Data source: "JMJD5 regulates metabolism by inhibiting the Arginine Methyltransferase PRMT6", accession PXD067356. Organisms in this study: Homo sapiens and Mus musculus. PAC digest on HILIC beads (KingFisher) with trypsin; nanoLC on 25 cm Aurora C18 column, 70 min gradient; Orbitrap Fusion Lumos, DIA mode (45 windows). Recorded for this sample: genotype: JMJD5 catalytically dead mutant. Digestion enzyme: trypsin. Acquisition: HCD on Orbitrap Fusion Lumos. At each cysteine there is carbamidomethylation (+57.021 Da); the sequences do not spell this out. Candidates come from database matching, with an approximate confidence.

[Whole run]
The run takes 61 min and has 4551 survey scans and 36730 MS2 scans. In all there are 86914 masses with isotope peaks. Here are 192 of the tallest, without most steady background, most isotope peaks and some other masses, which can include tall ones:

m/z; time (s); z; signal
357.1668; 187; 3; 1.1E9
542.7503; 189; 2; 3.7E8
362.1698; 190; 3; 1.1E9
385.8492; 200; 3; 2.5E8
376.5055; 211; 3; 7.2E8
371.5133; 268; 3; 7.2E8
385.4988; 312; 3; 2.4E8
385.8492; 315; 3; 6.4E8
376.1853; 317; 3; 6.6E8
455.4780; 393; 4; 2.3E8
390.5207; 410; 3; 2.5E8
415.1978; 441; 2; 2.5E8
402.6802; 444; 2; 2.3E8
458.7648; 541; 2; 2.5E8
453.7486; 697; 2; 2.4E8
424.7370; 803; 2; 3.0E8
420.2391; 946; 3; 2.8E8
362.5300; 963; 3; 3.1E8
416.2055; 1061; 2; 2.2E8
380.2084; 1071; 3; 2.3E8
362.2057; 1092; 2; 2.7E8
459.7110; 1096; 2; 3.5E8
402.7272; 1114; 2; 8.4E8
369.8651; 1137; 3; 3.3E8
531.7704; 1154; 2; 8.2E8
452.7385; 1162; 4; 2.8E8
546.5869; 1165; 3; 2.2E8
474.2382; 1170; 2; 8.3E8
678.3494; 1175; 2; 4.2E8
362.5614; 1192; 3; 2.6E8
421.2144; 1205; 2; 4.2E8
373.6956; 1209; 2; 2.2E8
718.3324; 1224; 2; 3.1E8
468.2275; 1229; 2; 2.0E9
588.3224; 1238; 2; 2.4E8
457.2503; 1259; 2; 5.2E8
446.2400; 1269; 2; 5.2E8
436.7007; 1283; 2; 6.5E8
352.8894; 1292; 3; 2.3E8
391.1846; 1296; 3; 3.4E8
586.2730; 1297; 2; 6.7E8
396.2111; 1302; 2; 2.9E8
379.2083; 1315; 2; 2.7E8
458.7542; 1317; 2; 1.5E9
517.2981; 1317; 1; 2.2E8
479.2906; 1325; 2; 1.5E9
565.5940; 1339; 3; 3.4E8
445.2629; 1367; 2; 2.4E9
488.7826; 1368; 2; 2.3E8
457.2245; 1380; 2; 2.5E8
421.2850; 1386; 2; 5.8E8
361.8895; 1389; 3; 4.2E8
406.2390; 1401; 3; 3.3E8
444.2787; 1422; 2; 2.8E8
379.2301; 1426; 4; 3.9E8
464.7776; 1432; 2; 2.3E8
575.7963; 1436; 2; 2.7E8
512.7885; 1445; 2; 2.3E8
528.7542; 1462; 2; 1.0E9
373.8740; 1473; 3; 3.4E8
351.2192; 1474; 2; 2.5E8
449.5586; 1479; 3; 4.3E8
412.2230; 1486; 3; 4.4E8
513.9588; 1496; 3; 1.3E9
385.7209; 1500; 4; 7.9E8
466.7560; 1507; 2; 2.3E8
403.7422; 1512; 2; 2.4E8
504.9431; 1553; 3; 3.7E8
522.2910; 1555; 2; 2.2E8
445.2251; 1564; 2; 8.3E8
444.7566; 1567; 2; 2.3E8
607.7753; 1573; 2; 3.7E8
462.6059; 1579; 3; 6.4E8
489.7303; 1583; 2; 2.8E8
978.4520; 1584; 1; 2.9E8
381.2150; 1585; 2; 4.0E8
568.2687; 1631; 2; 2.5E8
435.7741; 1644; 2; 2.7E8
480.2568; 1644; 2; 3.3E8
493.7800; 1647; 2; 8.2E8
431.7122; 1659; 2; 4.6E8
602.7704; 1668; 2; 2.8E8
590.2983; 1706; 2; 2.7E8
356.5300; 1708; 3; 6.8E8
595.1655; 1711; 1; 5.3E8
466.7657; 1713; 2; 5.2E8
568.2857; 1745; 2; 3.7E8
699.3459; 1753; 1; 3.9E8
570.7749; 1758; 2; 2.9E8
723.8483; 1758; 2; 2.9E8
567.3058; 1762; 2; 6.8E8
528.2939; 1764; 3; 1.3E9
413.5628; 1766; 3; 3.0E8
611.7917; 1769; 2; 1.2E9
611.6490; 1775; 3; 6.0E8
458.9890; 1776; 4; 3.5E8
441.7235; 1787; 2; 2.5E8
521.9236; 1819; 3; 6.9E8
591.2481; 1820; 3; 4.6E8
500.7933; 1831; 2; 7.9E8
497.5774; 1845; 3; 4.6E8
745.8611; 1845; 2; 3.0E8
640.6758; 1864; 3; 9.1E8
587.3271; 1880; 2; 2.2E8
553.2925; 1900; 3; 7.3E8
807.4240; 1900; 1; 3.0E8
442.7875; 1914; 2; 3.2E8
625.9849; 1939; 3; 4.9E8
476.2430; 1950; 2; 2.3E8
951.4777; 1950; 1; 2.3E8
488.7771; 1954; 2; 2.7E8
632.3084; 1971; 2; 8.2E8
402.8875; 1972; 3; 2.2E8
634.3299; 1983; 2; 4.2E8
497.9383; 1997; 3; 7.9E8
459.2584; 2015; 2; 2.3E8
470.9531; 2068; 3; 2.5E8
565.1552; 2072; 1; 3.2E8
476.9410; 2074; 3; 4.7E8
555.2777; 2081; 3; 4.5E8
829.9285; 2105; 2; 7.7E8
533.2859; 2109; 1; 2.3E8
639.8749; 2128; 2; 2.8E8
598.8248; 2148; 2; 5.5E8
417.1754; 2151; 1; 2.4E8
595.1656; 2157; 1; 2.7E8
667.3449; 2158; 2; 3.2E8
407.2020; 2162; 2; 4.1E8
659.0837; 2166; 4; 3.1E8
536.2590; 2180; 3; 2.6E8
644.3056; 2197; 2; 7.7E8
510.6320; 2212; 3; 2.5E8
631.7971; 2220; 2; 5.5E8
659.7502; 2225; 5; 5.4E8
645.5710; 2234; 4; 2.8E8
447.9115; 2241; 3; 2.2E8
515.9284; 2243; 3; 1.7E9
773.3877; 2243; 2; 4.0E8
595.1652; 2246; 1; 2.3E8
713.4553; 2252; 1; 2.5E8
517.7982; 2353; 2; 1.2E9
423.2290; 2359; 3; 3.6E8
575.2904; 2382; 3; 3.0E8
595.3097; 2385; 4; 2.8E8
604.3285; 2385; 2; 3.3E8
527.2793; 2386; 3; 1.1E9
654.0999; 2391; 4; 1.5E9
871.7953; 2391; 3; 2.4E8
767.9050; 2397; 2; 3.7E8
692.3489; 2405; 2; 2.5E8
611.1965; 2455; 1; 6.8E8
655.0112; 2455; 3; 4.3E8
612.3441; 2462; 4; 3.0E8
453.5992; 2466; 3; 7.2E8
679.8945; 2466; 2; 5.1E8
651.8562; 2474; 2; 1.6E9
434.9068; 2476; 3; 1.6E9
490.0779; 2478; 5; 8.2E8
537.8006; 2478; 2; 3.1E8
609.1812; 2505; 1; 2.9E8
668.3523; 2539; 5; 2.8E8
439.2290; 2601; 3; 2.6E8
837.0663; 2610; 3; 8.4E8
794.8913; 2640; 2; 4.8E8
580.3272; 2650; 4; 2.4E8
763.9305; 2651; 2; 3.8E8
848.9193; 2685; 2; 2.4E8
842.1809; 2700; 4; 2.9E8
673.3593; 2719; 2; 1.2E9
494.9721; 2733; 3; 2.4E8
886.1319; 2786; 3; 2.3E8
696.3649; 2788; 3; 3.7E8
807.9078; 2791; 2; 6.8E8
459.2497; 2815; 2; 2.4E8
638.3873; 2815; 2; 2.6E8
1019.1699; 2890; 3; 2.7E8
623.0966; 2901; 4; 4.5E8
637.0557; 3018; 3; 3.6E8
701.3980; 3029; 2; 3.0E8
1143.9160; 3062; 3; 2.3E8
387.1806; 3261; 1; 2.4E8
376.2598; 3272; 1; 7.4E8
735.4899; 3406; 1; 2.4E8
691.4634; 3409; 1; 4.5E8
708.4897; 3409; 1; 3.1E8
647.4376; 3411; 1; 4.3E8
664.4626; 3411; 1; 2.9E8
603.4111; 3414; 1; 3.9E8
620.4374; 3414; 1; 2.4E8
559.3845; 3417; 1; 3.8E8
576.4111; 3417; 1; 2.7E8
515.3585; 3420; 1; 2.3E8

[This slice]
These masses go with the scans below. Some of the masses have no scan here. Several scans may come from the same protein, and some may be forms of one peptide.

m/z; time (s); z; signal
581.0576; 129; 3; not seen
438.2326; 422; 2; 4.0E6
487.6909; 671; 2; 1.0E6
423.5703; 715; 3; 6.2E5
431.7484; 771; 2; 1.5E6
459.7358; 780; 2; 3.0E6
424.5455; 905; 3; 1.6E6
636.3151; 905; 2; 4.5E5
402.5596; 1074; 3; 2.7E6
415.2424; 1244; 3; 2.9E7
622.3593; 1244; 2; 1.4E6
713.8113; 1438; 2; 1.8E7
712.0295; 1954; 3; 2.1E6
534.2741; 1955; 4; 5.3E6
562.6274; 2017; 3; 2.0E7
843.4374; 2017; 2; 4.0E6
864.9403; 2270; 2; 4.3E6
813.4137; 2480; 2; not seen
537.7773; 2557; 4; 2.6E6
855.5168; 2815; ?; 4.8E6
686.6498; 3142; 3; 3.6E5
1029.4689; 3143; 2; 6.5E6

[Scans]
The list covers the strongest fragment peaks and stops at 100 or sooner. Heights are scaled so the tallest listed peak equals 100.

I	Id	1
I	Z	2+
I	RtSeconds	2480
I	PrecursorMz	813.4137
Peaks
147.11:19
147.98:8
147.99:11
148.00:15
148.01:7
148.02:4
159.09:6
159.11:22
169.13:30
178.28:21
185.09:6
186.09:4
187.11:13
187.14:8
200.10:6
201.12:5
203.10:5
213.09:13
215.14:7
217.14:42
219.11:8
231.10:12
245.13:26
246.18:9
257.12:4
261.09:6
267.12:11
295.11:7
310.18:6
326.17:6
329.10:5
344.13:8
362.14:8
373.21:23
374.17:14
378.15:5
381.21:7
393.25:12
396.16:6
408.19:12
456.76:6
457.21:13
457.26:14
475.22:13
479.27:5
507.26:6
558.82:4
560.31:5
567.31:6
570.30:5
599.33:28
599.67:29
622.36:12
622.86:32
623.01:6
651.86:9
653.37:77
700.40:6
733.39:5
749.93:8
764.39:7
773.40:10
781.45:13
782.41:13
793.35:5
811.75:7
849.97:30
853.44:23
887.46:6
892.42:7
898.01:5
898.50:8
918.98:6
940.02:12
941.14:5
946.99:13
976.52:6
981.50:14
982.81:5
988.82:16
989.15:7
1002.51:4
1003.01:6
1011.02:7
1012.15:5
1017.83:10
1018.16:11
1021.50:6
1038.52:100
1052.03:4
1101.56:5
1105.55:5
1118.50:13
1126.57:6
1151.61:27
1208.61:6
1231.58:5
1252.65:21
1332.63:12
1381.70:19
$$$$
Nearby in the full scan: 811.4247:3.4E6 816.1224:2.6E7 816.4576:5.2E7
Putative IDs:
1. LMETLGQAEPYFVK 0.99
Protein: Unconventional myosin-IXa (MYO9A, B2RTY4)
Assignments: 147.11 (y1); 246.18 (y2); 393.25 (y3); 653.37 (y5); 782.41 (y6); 853.44 (y7); 981.50 (y8); 1038.52 (y9); 1151.61 (y10); 1252.65 (y11); 1381.70 (y12); 245.13 (b2); 374.17 (b3); 475.22 (b4); 764.39 (y6-H2O); 1021.50 (y9-NH3); 457.21 (b4-H2O); 570.30 (b5-H2O); 217.14 (a2); 257.12 (internal GQA); 344.13 (internal MET-H2O); 362.14 (internal MET); 408.19 (internal PYF); 507.26 (internal PYFV)

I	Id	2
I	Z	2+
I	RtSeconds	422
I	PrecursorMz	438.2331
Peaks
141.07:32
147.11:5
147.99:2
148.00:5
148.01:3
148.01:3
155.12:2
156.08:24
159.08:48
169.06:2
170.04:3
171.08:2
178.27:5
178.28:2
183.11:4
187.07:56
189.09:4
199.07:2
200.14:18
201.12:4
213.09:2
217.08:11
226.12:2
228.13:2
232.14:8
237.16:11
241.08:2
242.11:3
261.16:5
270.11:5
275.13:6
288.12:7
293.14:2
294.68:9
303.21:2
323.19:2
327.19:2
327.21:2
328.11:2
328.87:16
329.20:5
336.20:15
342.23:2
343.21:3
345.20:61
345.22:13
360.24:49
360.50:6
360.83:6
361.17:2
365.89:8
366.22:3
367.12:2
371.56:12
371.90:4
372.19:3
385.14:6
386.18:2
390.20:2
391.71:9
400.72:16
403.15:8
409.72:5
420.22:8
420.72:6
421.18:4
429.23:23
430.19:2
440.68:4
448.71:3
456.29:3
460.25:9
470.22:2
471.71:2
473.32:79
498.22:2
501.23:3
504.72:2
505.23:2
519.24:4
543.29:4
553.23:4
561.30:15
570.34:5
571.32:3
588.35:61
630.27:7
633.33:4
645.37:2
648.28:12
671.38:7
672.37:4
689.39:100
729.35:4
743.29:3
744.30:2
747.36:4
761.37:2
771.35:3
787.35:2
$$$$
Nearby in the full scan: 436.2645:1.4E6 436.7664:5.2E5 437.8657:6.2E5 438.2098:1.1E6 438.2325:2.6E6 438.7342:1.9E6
Putative IDs:
1. GETDIGRK 0.99
Protein: Nuclear factor of activated T-cells, cytoplasmic 3 (NFATC3, Q12968) (or a close relative)
Assignments: 147.11 (y1); 303.21 (y2); 360.24 (y3); 473.32 (y4); 237.16 (y4 2+); 588.35 (y5); 294.68 (y5 2+); 689.39 (y6); 345.20 (y6 2+); 409.72 (y7 2+); 187.07 (b2); 288.12 (b3); 403.15 (b4); 729.35 (b7); 342.23 (y3-H2O); 343.21 (y3-NH3); 456.29 (y4-NH3); 570.34 (y5-H2O); 571.32 (y5-NH3); 671.38 (y6-H2O); 672.37 (y6-NH3); 336.20 (y6-H2O 2+); 400.72 (y7-H2O 2+); 169.06 (b2-H2O); 270.11 (b3-H2O); 385.14 (b4-H2O); 498.22 (b5-H2O); 159.08 (a2); 429.23 (precursor-H2O 2+); 189.09 (internal TD-CO); 199.07 (internal TD-H2O); 217.08 (internal TD); 327.21 (internal IGR)

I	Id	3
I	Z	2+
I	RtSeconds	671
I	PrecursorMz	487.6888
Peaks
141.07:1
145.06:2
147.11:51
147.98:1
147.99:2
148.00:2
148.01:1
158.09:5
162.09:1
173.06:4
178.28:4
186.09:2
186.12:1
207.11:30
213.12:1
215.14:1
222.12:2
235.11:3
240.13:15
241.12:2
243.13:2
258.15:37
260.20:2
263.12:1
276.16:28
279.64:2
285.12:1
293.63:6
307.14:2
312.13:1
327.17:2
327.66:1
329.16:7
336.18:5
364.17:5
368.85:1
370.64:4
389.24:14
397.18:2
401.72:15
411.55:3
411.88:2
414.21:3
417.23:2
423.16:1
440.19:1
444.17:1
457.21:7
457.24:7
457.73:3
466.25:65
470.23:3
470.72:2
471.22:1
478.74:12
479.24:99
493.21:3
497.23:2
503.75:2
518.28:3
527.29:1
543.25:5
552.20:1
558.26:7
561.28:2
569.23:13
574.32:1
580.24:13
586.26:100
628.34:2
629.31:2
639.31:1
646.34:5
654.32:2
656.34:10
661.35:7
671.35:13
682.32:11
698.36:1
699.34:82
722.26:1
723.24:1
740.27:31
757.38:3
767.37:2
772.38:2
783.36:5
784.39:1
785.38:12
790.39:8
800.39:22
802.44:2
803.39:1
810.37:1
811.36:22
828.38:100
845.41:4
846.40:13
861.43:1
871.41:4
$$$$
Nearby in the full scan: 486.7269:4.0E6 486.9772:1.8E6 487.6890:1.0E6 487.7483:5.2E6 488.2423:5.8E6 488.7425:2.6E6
Putative IDs:
1. SFCSEGCK 0.90
Protein: Zinc finger MYM-type protein 4 (ZMYM4, Q5VZL5)
Assignments: 147.11 (y1); 307.14 (y2); 364.17 (y3); 493.21 (y4); 580.24 (y5); 740.27 (y6); 370.64 (y6 2+); 444.17 (y7 2+); 235.11 (b2); 722.26 (y6-H2O); 723.24 (y6-NH3); 207.11 (a2)

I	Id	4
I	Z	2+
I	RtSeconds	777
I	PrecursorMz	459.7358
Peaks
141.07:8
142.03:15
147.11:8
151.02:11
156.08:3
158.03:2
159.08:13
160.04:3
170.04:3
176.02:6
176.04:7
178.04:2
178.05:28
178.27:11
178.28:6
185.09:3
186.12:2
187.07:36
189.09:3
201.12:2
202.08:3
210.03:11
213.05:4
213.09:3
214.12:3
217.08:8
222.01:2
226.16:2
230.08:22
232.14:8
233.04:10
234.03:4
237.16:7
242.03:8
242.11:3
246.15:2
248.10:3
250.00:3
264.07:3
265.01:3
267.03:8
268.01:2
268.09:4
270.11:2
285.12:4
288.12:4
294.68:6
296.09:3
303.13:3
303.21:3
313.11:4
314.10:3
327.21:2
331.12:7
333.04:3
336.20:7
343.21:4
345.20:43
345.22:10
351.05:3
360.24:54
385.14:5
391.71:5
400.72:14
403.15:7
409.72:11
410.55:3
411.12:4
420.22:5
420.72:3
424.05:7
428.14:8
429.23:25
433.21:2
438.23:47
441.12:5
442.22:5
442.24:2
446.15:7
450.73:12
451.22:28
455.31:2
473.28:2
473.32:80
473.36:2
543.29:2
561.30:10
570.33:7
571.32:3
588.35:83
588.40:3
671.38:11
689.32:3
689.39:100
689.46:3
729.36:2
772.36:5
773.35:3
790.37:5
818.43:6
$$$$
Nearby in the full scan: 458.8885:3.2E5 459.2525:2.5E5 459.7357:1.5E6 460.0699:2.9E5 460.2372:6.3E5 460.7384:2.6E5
Relative to scan 2, the neutral mass is about 43.01 Da heavier. The peaks in common include that scan's y3, y4, y4 2+, y5, y5 2+, y6, y6 2+ and y7 2+. Shifted by that mass: scan 2's b2 to 230.08, b3 to 331.12, b4 to 446.15, b7 to 772.36.
Putative IDs:
1. [Carbamyl]-GETDIGRK 0.85
2. other 0.15
Protein: Nuclear factor of activated T-cells, cytoplasmic 3 (NFATC3, Q12968) (or a close relative)
Assignments: 147.11 (y1); 303.21 (y2); 360.24 (y3); 473.32 (y4); 237.16 (y4 2+); 588.35 (y5); 294.68 (y5 2+); 689.39 (y6); 345.20 (y6 2+); 818.43 (y7); 409.72 (y7 2+); 230.08 (b2); 331.12 (b3); 446.15 (b4); 772.36 (b7); 343.21 (y3-NH3); 455.31 (y4-H2O); 570.33 (y5-H2O); 571.32 (y5-NH3); 671.38 (y6-H2O); 336.20 (y6-H2O 2+); 400.72 (y7-H2O 2+); 313.11 (b3-H2O); 428.14 (b4-H2O); 202.08 (a2); 303.13 (a3); 450.73 (precursor-H2O 2+); 451.22 (precursor-NH3 2+); 189.09 (internal TD-CO); 217.08 (internal TD); 327.21 (internal IGR)

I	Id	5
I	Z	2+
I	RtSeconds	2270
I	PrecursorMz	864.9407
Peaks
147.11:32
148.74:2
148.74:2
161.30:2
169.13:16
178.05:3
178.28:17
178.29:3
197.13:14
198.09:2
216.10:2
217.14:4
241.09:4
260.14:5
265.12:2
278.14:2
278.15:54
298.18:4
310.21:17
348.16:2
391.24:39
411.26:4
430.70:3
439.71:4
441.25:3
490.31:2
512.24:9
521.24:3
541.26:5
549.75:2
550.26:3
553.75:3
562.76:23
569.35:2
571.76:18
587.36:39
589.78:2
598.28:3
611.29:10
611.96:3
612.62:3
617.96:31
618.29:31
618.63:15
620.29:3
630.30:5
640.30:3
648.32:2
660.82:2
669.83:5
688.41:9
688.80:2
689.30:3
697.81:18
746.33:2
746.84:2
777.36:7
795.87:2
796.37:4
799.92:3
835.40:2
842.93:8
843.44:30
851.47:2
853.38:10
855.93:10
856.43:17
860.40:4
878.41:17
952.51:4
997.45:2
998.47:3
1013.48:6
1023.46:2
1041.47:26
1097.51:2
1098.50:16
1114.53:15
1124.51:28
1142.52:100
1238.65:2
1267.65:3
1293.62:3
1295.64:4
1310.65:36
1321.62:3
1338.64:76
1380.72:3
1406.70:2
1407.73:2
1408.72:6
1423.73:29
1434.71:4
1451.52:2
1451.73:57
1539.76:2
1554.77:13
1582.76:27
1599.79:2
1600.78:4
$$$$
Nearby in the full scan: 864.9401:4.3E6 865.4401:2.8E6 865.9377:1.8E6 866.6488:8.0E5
Putative IDs:
1. [Carbamyl]-SQSQRFTYTPVLMK 0.90
Protein: Nuclear factor of activated T-cells, cytoplasmic 3 (NFATC3, Q12968)
Assignments: 147.11 (y1); 278.15 (y2); 391.24 (y3); 490.31 (y4); 587.36 (y5); 688.41 (y6); 851.47 (y7); 952.51 (y8); 799.92 (y13 2+); 630.30 (b5); 777.36 (b6); 878.41 (b7); 439.71 (b7 2+); 1041.47 (b8); 521.24 (b8 2+); 1142.52 (b9); 571.76 (b9 2+); 620.29 (b10 2+); 1338.64 (b11); 669.83 (b11 2+); 1451.73 (b12); 1582.76 (b13); 260.14 (y2-H2O); 1238.65 (y10-NH3); 241.09 (b2-H2O); 860.40 (b7-H2O); 430.70 (b7-H2O 2+); 1023.46 (b8-H2O); 512.24 (b8-H2O 2+); 1124.51 (b9-H2O); 562.76 (b9-H2O 2+); 611.29 (b10-H2O 2+); 1321.62 (b11-NH3); 660.82 (b11-H2O 2+); 1434.71 (b12-NH3); 1013.48 (a8); 1114.53 (a9); 1310.65 (a11); 1423.73 (a12); 1554.77 (a13); 855.93 (precursor-H2O 2+); 856.43 (precursor-NH3 2+); 169.13 (internal PV-CO); 197.13 (internal PV); 198.09 (internal QS-H2O); 216.10 (internal QS); 265.12 (internal TY); 298.18 (internal TPV); 310.21 (internal PVL); 411.26 (internal TPVL); 441.25 (internal PVLM)

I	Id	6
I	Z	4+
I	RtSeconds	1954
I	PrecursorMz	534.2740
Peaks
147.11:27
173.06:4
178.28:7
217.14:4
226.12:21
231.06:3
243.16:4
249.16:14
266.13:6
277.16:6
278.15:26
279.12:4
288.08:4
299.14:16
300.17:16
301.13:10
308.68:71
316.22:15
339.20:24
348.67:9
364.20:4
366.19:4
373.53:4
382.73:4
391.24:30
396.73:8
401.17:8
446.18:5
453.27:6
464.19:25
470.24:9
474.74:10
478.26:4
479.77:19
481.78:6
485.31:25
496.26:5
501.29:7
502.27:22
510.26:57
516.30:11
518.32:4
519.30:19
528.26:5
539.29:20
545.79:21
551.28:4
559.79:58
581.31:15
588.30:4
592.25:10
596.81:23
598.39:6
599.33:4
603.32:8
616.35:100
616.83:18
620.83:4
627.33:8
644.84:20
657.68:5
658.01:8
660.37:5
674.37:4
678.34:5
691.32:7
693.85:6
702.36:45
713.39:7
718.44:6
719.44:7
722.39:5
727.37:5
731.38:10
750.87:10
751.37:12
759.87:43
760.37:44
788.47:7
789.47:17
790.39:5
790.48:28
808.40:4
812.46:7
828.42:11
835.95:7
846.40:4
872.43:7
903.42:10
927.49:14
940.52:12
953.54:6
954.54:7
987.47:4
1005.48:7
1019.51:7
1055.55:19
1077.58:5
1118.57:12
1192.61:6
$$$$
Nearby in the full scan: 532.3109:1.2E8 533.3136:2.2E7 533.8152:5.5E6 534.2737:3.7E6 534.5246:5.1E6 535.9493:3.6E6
Putative IDs:
1. YYHQVTRAVLGDDPQLMK 0.99
Protein: TAF6-like RNA polymerase II p300/CBP-associated factor-associated factor 65 kDa subunit 6L (TAF6L, Q9Y6J9)
Assignments: 147.11 (y1); 278.15 (y2); 391.24 (y3); 519.30 (y4); 616.35 (y5); 308.68 (y5 2+); 731.38 (y6); 366.19 (y6 2+); 846.40 (y7); 903.42 (y8); 722.39 (y13 2+); 835.95 (y15 2+); 603.32 (y16 3+); 657.68 (y17 3+); 464.19 (b3); 592.25 (b4); 691.32 (b5); 474.74 (b7 2+); 1019.51 (b8); 510.26 (b8 2+); 1118.57 (b9); 559.79 (b9 2+); 373.53 (b9 3+); 644.84 (b11 2+); 702.36 (b12 2+); 759.87 (b13 2+); 808.40 (b14 2+); 872.43 (b15 2+); 501.29 (y4-H2O); 502.27 (y4-NH3); 599.33 (y5-NH3); 300.17 (y5-NH3 2+); 446.18 (b3-H2O); 551.28 (b9-NH3 2+); 693.85 (b12-NH3 2+); 750.87 (b13-H2O 2+); 751.37 (b13-NH3 2+); 299.14 (a2); 173.06 (internal GD); 226.12 (internal PQ); 231.06 (internal DD); 266.13 (internal HQ); 288.08 (internal GDD); 301.13 (internal YH); 339.20 (internal PQL); 401.17 (internal LGDD); 470.24 (internal PQLM); 528.26 (internal YHQV); 658.01 (y17 3+ isotope); 760.37 (b13 2+ isotope)

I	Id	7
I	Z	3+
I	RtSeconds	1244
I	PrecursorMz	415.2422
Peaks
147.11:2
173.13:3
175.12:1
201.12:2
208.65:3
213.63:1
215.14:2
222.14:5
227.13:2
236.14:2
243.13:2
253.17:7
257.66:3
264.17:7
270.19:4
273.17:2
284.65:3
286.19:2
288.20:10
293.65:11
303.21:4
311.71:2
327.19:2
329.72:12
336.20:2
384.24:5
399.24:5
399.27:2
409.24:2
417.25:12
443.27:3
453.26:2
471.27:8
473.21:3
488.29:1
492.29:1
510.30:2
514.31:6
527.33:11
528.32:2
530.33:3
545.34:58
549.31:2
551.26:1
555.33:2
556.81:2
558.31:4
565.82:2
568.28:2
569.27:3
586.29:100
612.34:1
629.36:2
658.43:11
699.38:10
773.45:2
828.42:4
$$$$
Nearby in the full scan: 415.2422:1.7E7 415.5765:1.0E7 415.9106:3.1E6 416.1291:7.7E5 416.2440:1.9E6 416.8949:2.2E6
Putative IDs:
1. LRNSDIELRK 0.99
Protein: Nuclear factor of activated T-cells, cytoplasmic 3 (NFATC3, Q12968) (or a close relative)
Assignments: 147.11 (y1); 303.21 (y2); 208.65 (y3 2+); 545.34 (y4); 273.17 (y4 2+); 658.43 (y5); 329.72 (y5 2+); 773.45 (y6); 565.82 (y9 2+); 270.19 (b2); 384.24 (b3); 471.27 (b4); 236.14 (b4 2+); 586.29 (b5); 293.65 (b5 2+); 699.38 (b6); 828.42 (b7); 549.31 (b9 2+); 286.19 (y2-NH3); 399.27 (y3-NH3); 527.33 (y4-H2O); 528.32 (y4-NH3); 264.17 (y4-H2O 2+); 556.81 (y9-H2O 2+); 253.17 (b2-NH3); 453.26 (b4-H2O); 227.13 (b4-H2O 2+); 568.28 (b5-H2O); 569.27 (b5-NH3); 284.65 (b5-H2O 2+); 443.27 (a4); 409.24 (precursor-H2O 3+); 215.14 (internal IE-CO); 243.13 (internal IE); 399.24 (internal ELR); 473.21 (internal RNSD)

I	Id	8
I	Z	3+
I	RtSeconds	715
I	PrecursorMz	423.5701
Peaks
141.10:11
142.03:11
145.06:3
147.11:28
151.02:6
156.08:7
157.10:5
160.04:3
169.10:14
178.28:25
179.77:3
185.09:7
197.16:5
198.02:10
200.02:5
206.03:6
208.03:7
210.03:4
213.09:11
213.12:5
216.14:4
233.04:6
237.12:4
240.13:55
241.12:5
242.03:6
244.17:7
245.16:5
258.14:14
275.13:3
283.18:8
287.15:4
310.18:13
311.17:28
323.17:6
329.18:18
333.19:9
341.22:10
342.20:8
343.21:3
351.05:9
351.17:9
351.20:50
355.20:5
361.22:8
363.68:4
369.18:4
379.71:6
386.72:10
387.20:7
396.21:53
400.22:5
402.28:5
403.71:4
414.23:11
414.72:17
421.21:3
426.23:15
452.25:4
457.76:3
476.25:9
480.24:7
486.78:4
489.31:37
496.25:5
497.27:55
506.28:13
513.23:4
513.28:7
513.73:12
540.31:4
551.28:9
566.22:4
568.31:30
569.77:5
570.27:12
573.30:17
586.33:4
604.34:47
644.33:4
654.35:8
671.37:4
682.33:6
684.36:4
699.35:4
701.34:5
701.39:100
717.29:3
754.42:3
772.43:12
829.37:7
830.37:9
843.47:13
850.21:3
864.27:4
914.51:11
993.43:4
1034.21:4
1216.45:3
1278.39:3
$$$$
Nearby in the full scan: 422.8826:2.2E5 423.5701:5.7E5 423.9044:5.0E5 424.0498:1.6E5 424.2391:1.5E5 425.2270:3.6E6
Putative IDs:
1. KEPAAAPDSVRK 0.99
Protein: TAF6-like RNA polymerase II p300/CBP-associated factor-associated factor 65 kDa subunit 6L (TAF6L, Q9Y6J9)
Assignments: 147.11 (y1); 402.28 (y3); 489.31 (y4); 245.16 (y4 2+); 604.34 (y5); 701.39 (y6); 351.20 (y6 2+); 772.43 (y7); 386.72 (y7 2+); 843.47 (y8); 914.51 (y9); 457.76 (y9 2+); 506.28 (y10 2+); 258.14 (b2); 355.20 (b3); 426.23 (b4); 497.27 (b5); 568.31 (b6); 586.33 (y5-H2O); 684.36 (y6-NH3); 342.20 (y6-H2O 2+); 754.42 (y7-H2O); 240.13 (b2-H2O); 241.12 (b2-NH3); 169.10 (b3-H2O 2+); 480.24 (b5-NH3); 551.28 (b6-NH3); 540.31 (a6); 185.09 (internal PD-CO); 213.09 (internal PD); 311.17 (internal PAAA); 343.21 (internal SVR); 369.18 (internal EPAA)

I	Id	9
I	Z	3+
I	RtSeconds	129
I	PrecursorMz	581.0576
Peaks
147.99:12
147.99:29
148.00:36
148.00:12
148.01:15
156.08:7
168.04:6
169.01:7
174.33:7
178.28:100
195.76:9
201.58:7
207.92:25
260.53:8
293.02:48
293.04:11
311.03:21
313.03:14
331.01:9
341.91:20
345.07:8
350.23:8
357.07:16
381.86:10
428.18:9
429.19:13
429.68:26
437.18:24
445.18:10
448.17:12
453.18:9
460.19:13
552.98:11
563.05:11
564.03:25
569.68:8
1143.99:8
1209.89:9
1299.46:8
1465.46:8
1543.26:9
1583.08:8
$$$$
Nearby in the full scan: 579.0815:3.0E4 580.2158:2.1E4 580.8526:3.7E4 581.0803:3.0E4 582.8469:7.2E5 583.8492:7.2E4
Putative IDs: no peptide assigned

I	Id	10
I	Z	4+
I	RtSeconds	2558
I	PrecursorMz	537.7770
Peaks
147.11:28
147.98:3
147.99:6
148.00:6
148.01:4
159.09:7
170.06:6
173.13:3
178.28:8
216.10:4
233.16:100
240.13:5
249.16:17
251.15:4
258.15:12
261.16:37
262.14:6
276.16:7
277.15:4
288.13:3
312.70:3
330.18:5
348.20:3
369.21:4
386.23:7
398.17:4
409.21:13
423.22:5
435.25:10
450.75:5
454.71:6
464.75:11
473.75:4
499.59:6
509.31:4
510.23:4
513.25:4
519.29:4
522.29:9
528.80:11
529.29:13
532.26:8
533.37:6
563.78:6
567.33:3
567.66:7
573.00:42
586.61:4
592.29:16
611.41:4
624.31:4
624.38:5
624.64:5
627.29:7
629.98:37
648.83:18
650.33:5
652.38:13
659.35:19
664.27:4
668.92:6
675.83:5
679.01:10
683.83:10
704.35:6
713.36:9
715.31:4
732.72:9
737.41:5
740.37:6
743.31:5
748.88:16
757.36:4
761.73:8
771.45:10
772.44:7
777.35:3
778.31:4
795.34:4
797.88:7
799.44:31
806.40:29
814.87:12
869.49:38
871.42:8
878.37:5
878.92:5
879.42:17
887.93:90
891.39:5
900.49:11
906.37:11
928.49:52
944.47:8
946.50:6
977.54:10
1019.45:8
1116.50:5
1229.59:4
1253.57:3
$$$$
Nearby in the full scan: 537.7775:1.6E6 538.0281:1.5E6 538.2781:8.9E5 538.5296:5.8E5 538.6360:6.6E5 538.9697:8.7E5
Putative IDs:
1. IFIYDGRGDNQPLHIFDK 0.99
Protein: Peptidylprolyl isomerase domain and WD repeat-containing protein 1 (PPWD1, Q96BP3)
Assignments: 147.11 (y1); 262.14 (y2); 409.21 (y3); 522.29 (y4); 659.35 (y5); 330.18 (y5 2+); 772.44 (y6); 869.49 (y7); 435.25 (y7 2+); 748.88 (y13 2+); 499.59 (y13 3+); 806.40 (y14 2+); 887.93 (y15 2+); 592.29 (y15 3+); 944.47 (y16 2+); 629.98 (y16 3+); 679.01 (y17 3+); 261.16 (b2); 740.37 (y13-NH3 2+); 797.88 (y14-NH3 2+); 878.92 (y15-H2O 2+); 879.42 (y15-NH3 2+); 519.29 (b4-H2O); 233.16 (a2); 249.16 (internal IY-CO); 251.15 (internal LH); 277.15 (internal IY); 348.20 (internal PLH); 513.25 (internal HIFD)

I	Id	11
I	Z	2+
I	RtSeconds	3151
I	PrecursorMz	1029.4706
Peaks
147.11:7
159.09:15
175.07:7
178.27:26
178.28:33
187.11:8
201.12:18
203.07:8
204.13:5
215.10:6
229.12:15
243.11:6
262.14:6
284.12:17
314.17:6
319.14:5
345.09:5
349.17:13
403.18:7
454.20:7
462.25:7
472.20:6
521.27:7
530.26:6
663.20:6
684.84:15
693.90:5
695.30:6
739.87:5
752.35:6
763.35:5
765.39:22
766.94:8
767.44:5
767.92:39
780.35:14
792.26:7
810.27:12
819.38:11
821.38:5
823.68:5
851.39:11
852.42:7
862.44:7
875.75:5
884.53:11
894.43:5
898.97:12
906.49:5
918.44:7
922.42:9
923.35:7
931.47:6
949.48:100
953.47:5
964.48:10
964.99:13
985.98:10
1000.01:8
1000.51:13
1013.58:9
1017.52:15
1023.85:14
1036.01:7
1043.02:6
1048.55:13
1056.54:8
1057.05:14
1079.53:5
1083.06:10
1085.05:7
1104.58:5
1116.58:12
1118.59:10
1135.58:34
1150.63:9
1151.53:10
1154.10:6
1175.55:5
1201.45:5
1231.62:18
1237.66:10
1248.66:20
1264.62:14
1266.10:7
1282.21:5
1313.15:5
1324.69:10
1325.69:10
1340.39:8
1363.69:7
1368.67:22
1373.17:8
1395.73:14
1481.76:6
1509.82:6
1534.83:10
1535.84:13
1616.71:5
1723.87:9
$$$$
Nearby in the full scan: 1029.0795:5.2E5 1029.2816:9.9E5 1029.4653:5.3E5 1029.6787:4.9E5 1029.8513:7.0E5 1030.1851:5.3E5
Putative IDs:
1. DSCGDQFLSVPSPFTWSK 0.99
Protein: Nuclear factor of activated T-cells, cytoplasmic 3 (NFATC3, Q12968)
Assignments: 147.11 (y1); 521.27 (y4); 765.39 (y6); 852.42 (y7); 949.48 (y8); 1048.55 (y9); 1135.58 (y10); 1248.66 (y11); 1395.73 (y12); 203.07 (b2); 663.20 (b6); 810.27 (b7); 923.35 (b8); 931.47 (y8-H2O); 345.09 (b3-H2O); 792.26 (b7-H2O); 175.07 (a2); 530.26 (internal PSPFT); 159.09 (imm W)

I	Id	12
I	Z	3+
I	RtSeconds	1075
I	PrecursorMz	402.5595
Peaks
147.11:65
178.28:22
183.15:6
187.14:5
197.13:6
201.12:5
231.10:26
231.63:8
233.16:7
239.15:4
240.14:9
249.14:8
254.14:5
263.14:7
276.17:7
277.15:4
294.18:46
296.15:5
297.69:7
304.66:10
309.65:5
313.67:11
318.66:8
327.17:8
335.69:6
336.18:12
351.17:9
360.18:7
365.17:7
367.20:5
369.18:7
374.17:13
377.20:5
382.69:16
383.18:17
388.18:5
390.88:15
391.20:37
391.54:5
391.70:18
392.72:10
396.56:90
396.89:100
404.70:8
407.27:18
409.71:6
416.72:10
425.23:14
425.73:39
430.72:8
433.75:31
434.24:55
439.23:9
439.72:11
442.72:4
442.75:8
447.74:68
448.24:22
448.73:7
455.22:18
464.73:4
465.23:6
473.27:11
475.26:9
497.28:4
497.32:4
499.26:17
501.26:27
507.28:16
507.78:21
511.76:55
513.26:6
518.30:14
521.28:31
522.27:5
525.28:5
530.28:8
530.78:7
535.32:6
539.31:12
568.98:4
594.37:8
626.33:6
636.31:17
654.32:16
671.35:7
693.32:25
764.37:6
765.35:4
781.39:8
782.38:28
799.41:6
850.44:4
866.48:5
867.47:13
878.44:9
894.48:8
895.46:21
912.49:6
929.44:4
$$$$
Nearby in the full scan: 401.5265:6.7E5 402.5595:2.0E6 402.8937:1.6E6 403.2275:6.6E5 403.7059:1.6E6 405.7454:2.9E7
Putative IDs:
1. QKREEQLFK 0.99
Protein: Importin subunit alpha-5 (KPNA1, P52294) (or a close relative)
Assignments: 147.11 (y1); 294.18 (y2); 407.27 (y3); 535.32 (y4); 475.26 (y7 2+); 539.31 (y8 2+); 671.35 (b5); 336.18 (b5 2+); 799.41 (b6); 912.49 (b7); 530.28 (b8 2+); 276.17 (y2-H2O); 277.15 (y2-NH3); 518.30 (y4-NH3); 239.15 (b2-H2O); 525.28 (b4-NH3); 263.14 (b4-NH3 2+); 654.32 (b5-NH3); 327.17 (b5-H2O 2+); 781.39 (b6-H2O); 782.38 (b6-NH3); 391.20 (b6-H2O 2+); 391.70 (b6-NH3 2+); 894.48 (b7-H2O); 895.46 (b7-NH3); 447.74 (b7-H2O 2+); 448.24 (b7-NH3 2+); 521.28 (b8-H2O 2+); 396.56 (precursor-H2O 3+); 396.89 (precursor-NH3 3+)

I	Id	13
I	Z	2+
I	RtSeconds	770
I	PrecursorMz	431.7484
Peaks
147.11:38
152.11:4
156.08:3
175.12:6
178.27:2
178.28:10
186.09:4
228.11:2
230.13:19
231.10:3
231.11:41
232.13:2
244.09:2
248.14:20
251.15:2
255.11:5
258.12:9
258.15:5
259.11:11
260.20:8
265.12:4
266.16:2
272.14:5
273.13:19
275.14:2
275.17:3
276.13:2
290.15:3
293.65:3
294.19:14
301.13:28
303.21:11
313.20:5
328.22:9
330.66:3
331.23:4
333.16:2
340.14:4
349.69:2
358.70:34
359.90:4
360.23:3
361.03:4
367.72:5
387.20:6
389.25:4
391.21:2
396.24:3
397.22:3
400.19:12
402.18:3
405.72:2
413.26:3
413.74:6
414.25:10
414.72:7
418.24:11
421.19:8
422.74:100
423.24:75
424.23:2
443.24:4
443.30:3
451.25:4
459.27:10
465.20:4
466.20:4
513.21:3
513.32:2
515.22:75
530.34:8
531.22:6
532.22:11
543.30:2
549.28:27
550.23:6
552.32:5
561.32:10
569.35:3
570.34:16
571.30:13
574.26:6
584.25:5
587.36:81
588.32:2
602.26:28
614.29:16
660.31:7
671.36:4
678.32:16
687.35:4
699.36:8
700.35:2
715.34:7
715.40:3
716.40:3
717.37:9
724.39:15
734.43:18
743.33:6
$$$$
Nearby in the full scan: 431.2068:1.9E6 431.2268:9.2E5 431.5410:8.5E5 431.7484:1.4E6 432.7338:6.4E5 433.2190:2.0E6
Putative IDs:
1. QFGVRQK 0.95
Protein: Eukaryotic translation initiation factor 3 subunit D (EIF3D, O15371)
Assignments: 147.11 (y1); 275.17 (y2); 530.34 (y4); 587.36 (y5); 294.19 (y5 2+); 734.43 (y6); 367.72 (y6 2+); 276.13 (b2); 333.16 (b3); 588.32 (b5); 358.70 (b6 2+); 258.15 (y2-NH3); 413.26 (y3-H2O); 414.25 (y3-NH3); 513.32 (y4-NH3); 570.34 (y5-NH3); 258.12 (b2-H2O); 259.11 (b2-NH3); 571.30 (b5-NH3); 699.36 (b6-NH3); 349.69 (b6-H2O 2+); 248.14 (a2); 422.74 (precursor-H2O 2+); 423.24 (precursor-NH3 2+); 313.20 (internal GVR)
Probable co-eluting peptide: DRAGDVEMDRK (3+, m/z 431.21): 272.14 (b2); 303.21 (y2); 400.19 (b4); 418.24 (y3); 515.22 (b5); 549.28 (y4); 614.29 (b6); 678.32 (y5); 743.33 (b7)

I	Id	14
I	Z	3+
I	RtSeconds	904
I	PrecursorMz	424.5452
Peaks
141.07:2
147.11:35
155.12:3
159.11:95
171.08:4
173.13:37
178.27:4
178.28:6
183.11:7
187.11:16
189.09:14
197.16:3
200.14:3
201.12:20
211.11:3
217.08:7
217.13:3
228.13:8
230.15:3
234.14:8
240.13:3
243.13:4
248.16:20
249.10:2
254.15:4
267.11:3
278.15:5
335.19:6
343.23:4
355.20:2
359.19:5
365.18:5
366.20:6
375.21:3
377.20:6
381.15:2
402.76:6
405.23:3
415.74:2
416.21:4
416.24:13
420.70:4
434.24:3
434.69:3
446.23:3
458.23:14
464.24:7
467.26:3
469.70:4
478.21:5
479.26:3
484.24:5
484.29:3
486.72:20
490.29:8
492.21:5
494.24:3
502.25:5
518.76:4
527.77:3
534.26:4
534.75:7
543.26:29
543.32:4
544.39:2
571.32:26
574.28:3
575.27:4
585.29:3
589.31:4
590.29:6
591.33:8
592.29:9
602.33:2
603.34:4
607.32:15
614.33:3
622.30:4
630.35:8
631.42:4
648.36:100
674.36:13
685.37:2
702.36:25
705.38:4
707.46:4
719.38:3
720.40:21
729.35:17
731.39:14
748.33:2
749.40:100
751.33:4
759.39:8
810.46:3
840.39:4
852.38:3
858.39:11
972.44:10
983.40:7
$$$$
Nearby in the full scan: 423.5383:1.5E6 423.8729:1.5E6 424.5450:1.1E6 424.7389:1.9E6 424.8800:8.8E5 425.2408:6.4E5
Putative IDs:
1. SVLNEHQETSK 0.99
Protein: Coiled-coil domain-containing protein 66 (CCDC66, A2RUB6)
Assignments: 147.11 (y1); 234.14 (y2); 335.19 (y3); 464.24 (y4); 592.29 (y5); 729.35 (y6); 365.18 (y6 2+); 858.39 (y7); 972.44 (y8); 486.72 (y8 2+); 543.26 (y9 2+); 187.11 (b2); 446.23 (y4-H2O); 574.28 (y5-H2O); 575.27 (y5-NH3); 840.39 (y7-H2O); 420.70 (y7-H2O 2+); 478.21 (y8-NH3 2+); 534.26 (y9-H2O 2+); 534.75 (y9-NH3 2+); 159.11 (a2); 381.15 (internal NEH); 494.24 (internal LNEH)
Probable co-eluting peptide: KIQNFAK (2+, m/z 424.75): 479.26 (y4); 484.29 (b4); 607.32 (y5); 720.40 (y6)

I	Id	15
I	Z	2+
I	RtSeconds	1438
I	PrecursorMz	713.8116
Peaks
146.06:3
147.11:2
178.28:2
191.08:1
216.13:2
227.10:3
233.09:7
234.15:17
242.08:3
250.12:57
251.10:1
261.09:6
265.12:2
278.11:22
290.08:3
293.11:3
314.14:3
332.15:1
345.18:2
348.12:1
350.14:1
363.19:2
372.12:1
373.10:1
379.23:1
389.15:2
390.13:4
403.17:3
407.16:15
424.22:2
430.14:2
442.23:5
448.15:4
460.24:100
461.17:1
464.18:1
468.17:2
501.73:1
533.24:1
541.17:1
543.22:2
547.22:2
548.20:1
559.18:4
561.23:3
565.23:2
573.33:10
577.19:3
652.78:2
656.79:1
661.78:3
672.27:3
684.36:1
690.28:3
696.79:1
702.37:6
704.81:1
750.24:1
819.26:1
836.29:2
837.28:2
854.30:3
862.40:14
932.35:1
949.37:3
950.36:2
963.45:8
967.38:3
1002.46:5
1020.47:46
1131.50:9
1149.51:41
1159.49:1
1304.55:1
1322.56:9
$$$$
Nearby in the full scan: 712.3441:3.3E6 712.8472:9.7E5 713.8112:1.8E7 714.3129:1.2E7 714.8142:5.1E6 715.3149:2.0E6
Putative IDs:
1. NYEGTCEIPESK 0.99
Protein: Nuclear factor of activated T-cells, cytoplasmic 3 (NFATC3, Q12968)
Assignments: 147.11 (y1); 234.15 (y2); 363.19 (y3); 460.24 (y4); 573.33 (y5); 702.37 (y6); 862.40 (y7); 963.45 (y8); 1020.47 (y9); 1149.51 (y10); 656.79 (y11 2+); 278.11 (b2); 407.16 (b3); 464.18 (b4); 565.23 (b5); 854.30 (b7); 967.38 (b8); 216.13 (y2-H2O); 345.18 (y3-H2O); 442.23 (y4-H2O); 684.36 (y6-H2O); 1002.46 (y9-H2O); 501.73 (y9-H2O 2+); 1131.50 (y10-H2O); 261.09 (b2-NH3); 389.15 (b3-H2O); 390.13 (b3-NH3); 547.22 (b5-H2O); 548.20 (b5-NH3); 836.29 (b7-H2O); 837.28 (b7-NH3); 949.37 (b8-H2O); 950.36 (b8-NH3); 250.12 (a2); 704.81 (precursor-H2O 2+); 227.10 (internal PE); 265.12 (internal YE-CO); 290.08 (internal CE); 293.11 (internal YE); 314.14 (internal PES); 350.14 (internal YEG); 403.17 (internal CEI); 448.15 (internal EGTC)

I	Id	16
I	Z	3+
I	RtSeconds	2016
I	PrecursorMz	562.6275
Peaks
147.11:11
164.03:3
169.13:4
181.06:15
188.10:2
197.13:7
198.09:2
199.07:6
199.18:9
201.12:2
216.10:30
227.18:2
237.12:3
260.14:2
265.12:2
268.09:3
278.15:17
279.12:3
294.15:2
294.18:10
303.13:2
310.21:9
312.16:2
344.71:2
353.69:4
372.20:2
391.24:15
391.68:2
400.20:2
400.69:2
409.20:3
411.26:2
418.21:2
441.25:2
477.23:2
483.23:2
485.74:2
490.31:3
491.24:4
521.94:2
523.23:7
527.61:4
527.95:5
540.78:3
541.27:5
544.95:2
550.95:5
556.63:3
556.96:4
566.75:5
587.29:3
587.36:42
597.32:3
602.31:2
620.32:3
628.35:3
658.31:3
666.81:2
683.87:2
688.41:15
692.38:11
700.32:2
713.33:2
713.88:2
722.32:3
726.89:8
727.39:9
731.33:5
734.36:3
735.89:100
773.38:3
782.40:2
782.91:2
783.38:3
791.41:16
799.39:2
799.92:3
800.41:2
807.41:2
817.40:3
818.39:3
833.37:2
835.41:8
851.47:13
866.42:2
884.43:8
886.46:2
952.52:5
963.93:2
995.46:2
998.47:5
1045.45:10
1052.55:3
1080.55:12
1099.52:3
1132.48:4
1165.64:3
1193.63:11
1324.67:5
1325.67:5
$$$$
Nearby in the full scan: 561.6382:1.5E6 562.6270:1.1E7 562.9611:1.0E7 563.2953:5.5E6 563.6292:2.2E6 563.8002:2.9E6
Against scan 5, the neutral mass is about 43.01 Da lighter. Recurring here: scan 5's y2, y3, y4, y5, y6, y7, y8 and y13 2+. Moved by the same mass, divided by the ion's charge: that scan's b5 to 587.29, b6 to 734.36, b7 to 835.41, b7 2+ to 418.21, b8 to 998.47.
Putative IDs:
1. SQSQRFTYTPVLMK 0.99
Protein: Nuclear factor of activated T-cells, cytoplasmic 3 (NFATC3, Q12968)
Assignments: 147.11 (y1); 278.15 (y2); 391.24 (y3); 490.31 (y4); 587.36 (y5); 294.18 (y5 2+); 688.41 (y6); 344.71 (y6 2+); 851.47 (y7); 952.52 (y8); 628.35 (y10 2+); 692.38 (y11 2+); 735.89 (y12 2+); 799.92 (y13 2+); 216.10 (b2); 303.13 (b3); 587.29 (b5); 294.15 (b5 2+); 734.36 (b6); 835.41 (b7); 418.21 (b7 2+); 998.47 (b8); 1099.52 (b9); 260.14 (y2-H2O); 683.87 (y11-NH3 2+); 726.89 (y12-H2O 2+); 791.41 (y13-NH3 2+); 198.09 (b2-H2O); 199.07 (b2-NH3); 817.40 (b7-H2O); 818.39 (b7-NH3); 409.20 (b7-H2O 2+); 188.10 (a2); 807.41 (a7); 556.63 (precursor-H2O 3+); 556.96 (precursor-NH3 3+); 169.13 (internal PV-CO); 197.13 (internal PV); 237.12 (internal TY-CO); 265.12 (internal TY); 310.21 (internal PVL); 372.20 (internal SQR); 411.26 (internal TPVL); 441.25 (internal PVLM); 727.39 (y12-H2O 2+ isotope)

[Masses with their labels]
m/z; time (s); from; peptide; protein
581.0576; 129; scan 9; unassigned; -
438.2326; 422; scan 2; GETDIGRK; NFATC3 (or a close relative)
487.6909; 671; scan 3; SFCSEGCK; ZMYM4
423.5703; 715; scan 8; KEPAAAPDSVRK; TAF6L
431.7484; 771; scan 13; QFGVRQK; EIF3D
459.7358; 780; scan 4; [Carbamyl]-GETDIGRK; NFATC3 (or a close relative)
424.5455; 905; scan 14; SVLNEHQETSK; CCDC66
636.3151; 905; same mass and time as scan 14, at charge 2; SVLNEHQETSK; CCDC66
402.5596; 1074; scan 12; QKREEQLFK; KPNA1 (or a close relative)
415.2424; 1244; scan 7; LRNSDIELRK; NFATC3 (or a close relative)
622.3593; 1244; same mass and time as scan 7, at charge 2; LRNSDIELRK; NFATC3 (or a close relative)
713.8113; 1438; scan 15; NYEGTCEIPESK; NFATC3
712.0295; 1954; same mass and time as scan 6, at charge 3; YYHQVTRAVLGDDPQLMK; TAF6L
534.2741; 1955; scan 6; YYHQVTRAVLGDDPQLMK; TAF6L
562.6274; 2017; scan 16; SQSQRFTYTPVLMK; NFATC3
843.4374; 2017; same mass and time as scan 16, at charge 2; SQSQRFTYTPVLMK; NFATC3
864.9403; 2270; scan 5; [Carbamyl]-SQSQRFTYTPVLMK; NFATC3
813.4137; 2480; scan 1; LMETLGQAEPYFVK; MYO9A
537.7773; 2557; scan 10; IFIYDGRGDNQPLHIFDK; PPWD1
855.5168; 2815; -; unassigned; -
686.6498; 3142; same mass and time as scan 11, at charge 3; DSCGDQFLSVPSPFTWSK; NFATC3
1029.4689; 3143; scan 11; DSCGDQFLSVPSPFTWSK; NFATC3

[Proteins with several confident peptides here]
- Scans 2, 4, 5, 7, 11, 15 and 16: 5 peptides of Nuclear factor of activated T-cells, cytoplasmic 3 (NFATC3, Q12968). These scans cover residues 85-96, 386-403, 543-560 and 690-703 of its 1075 residues. 2 of the peptides could also come from a close relative.
- Scans 6 and 8: 2 peptides of TAF6-like RNA polymerase II p300/CBP-associated factor-associated factor 65 kDa subunit 6L (TAF6L, Q9Y6J9). These scans cover residues 160-177 and 473-484 of its 622 residues.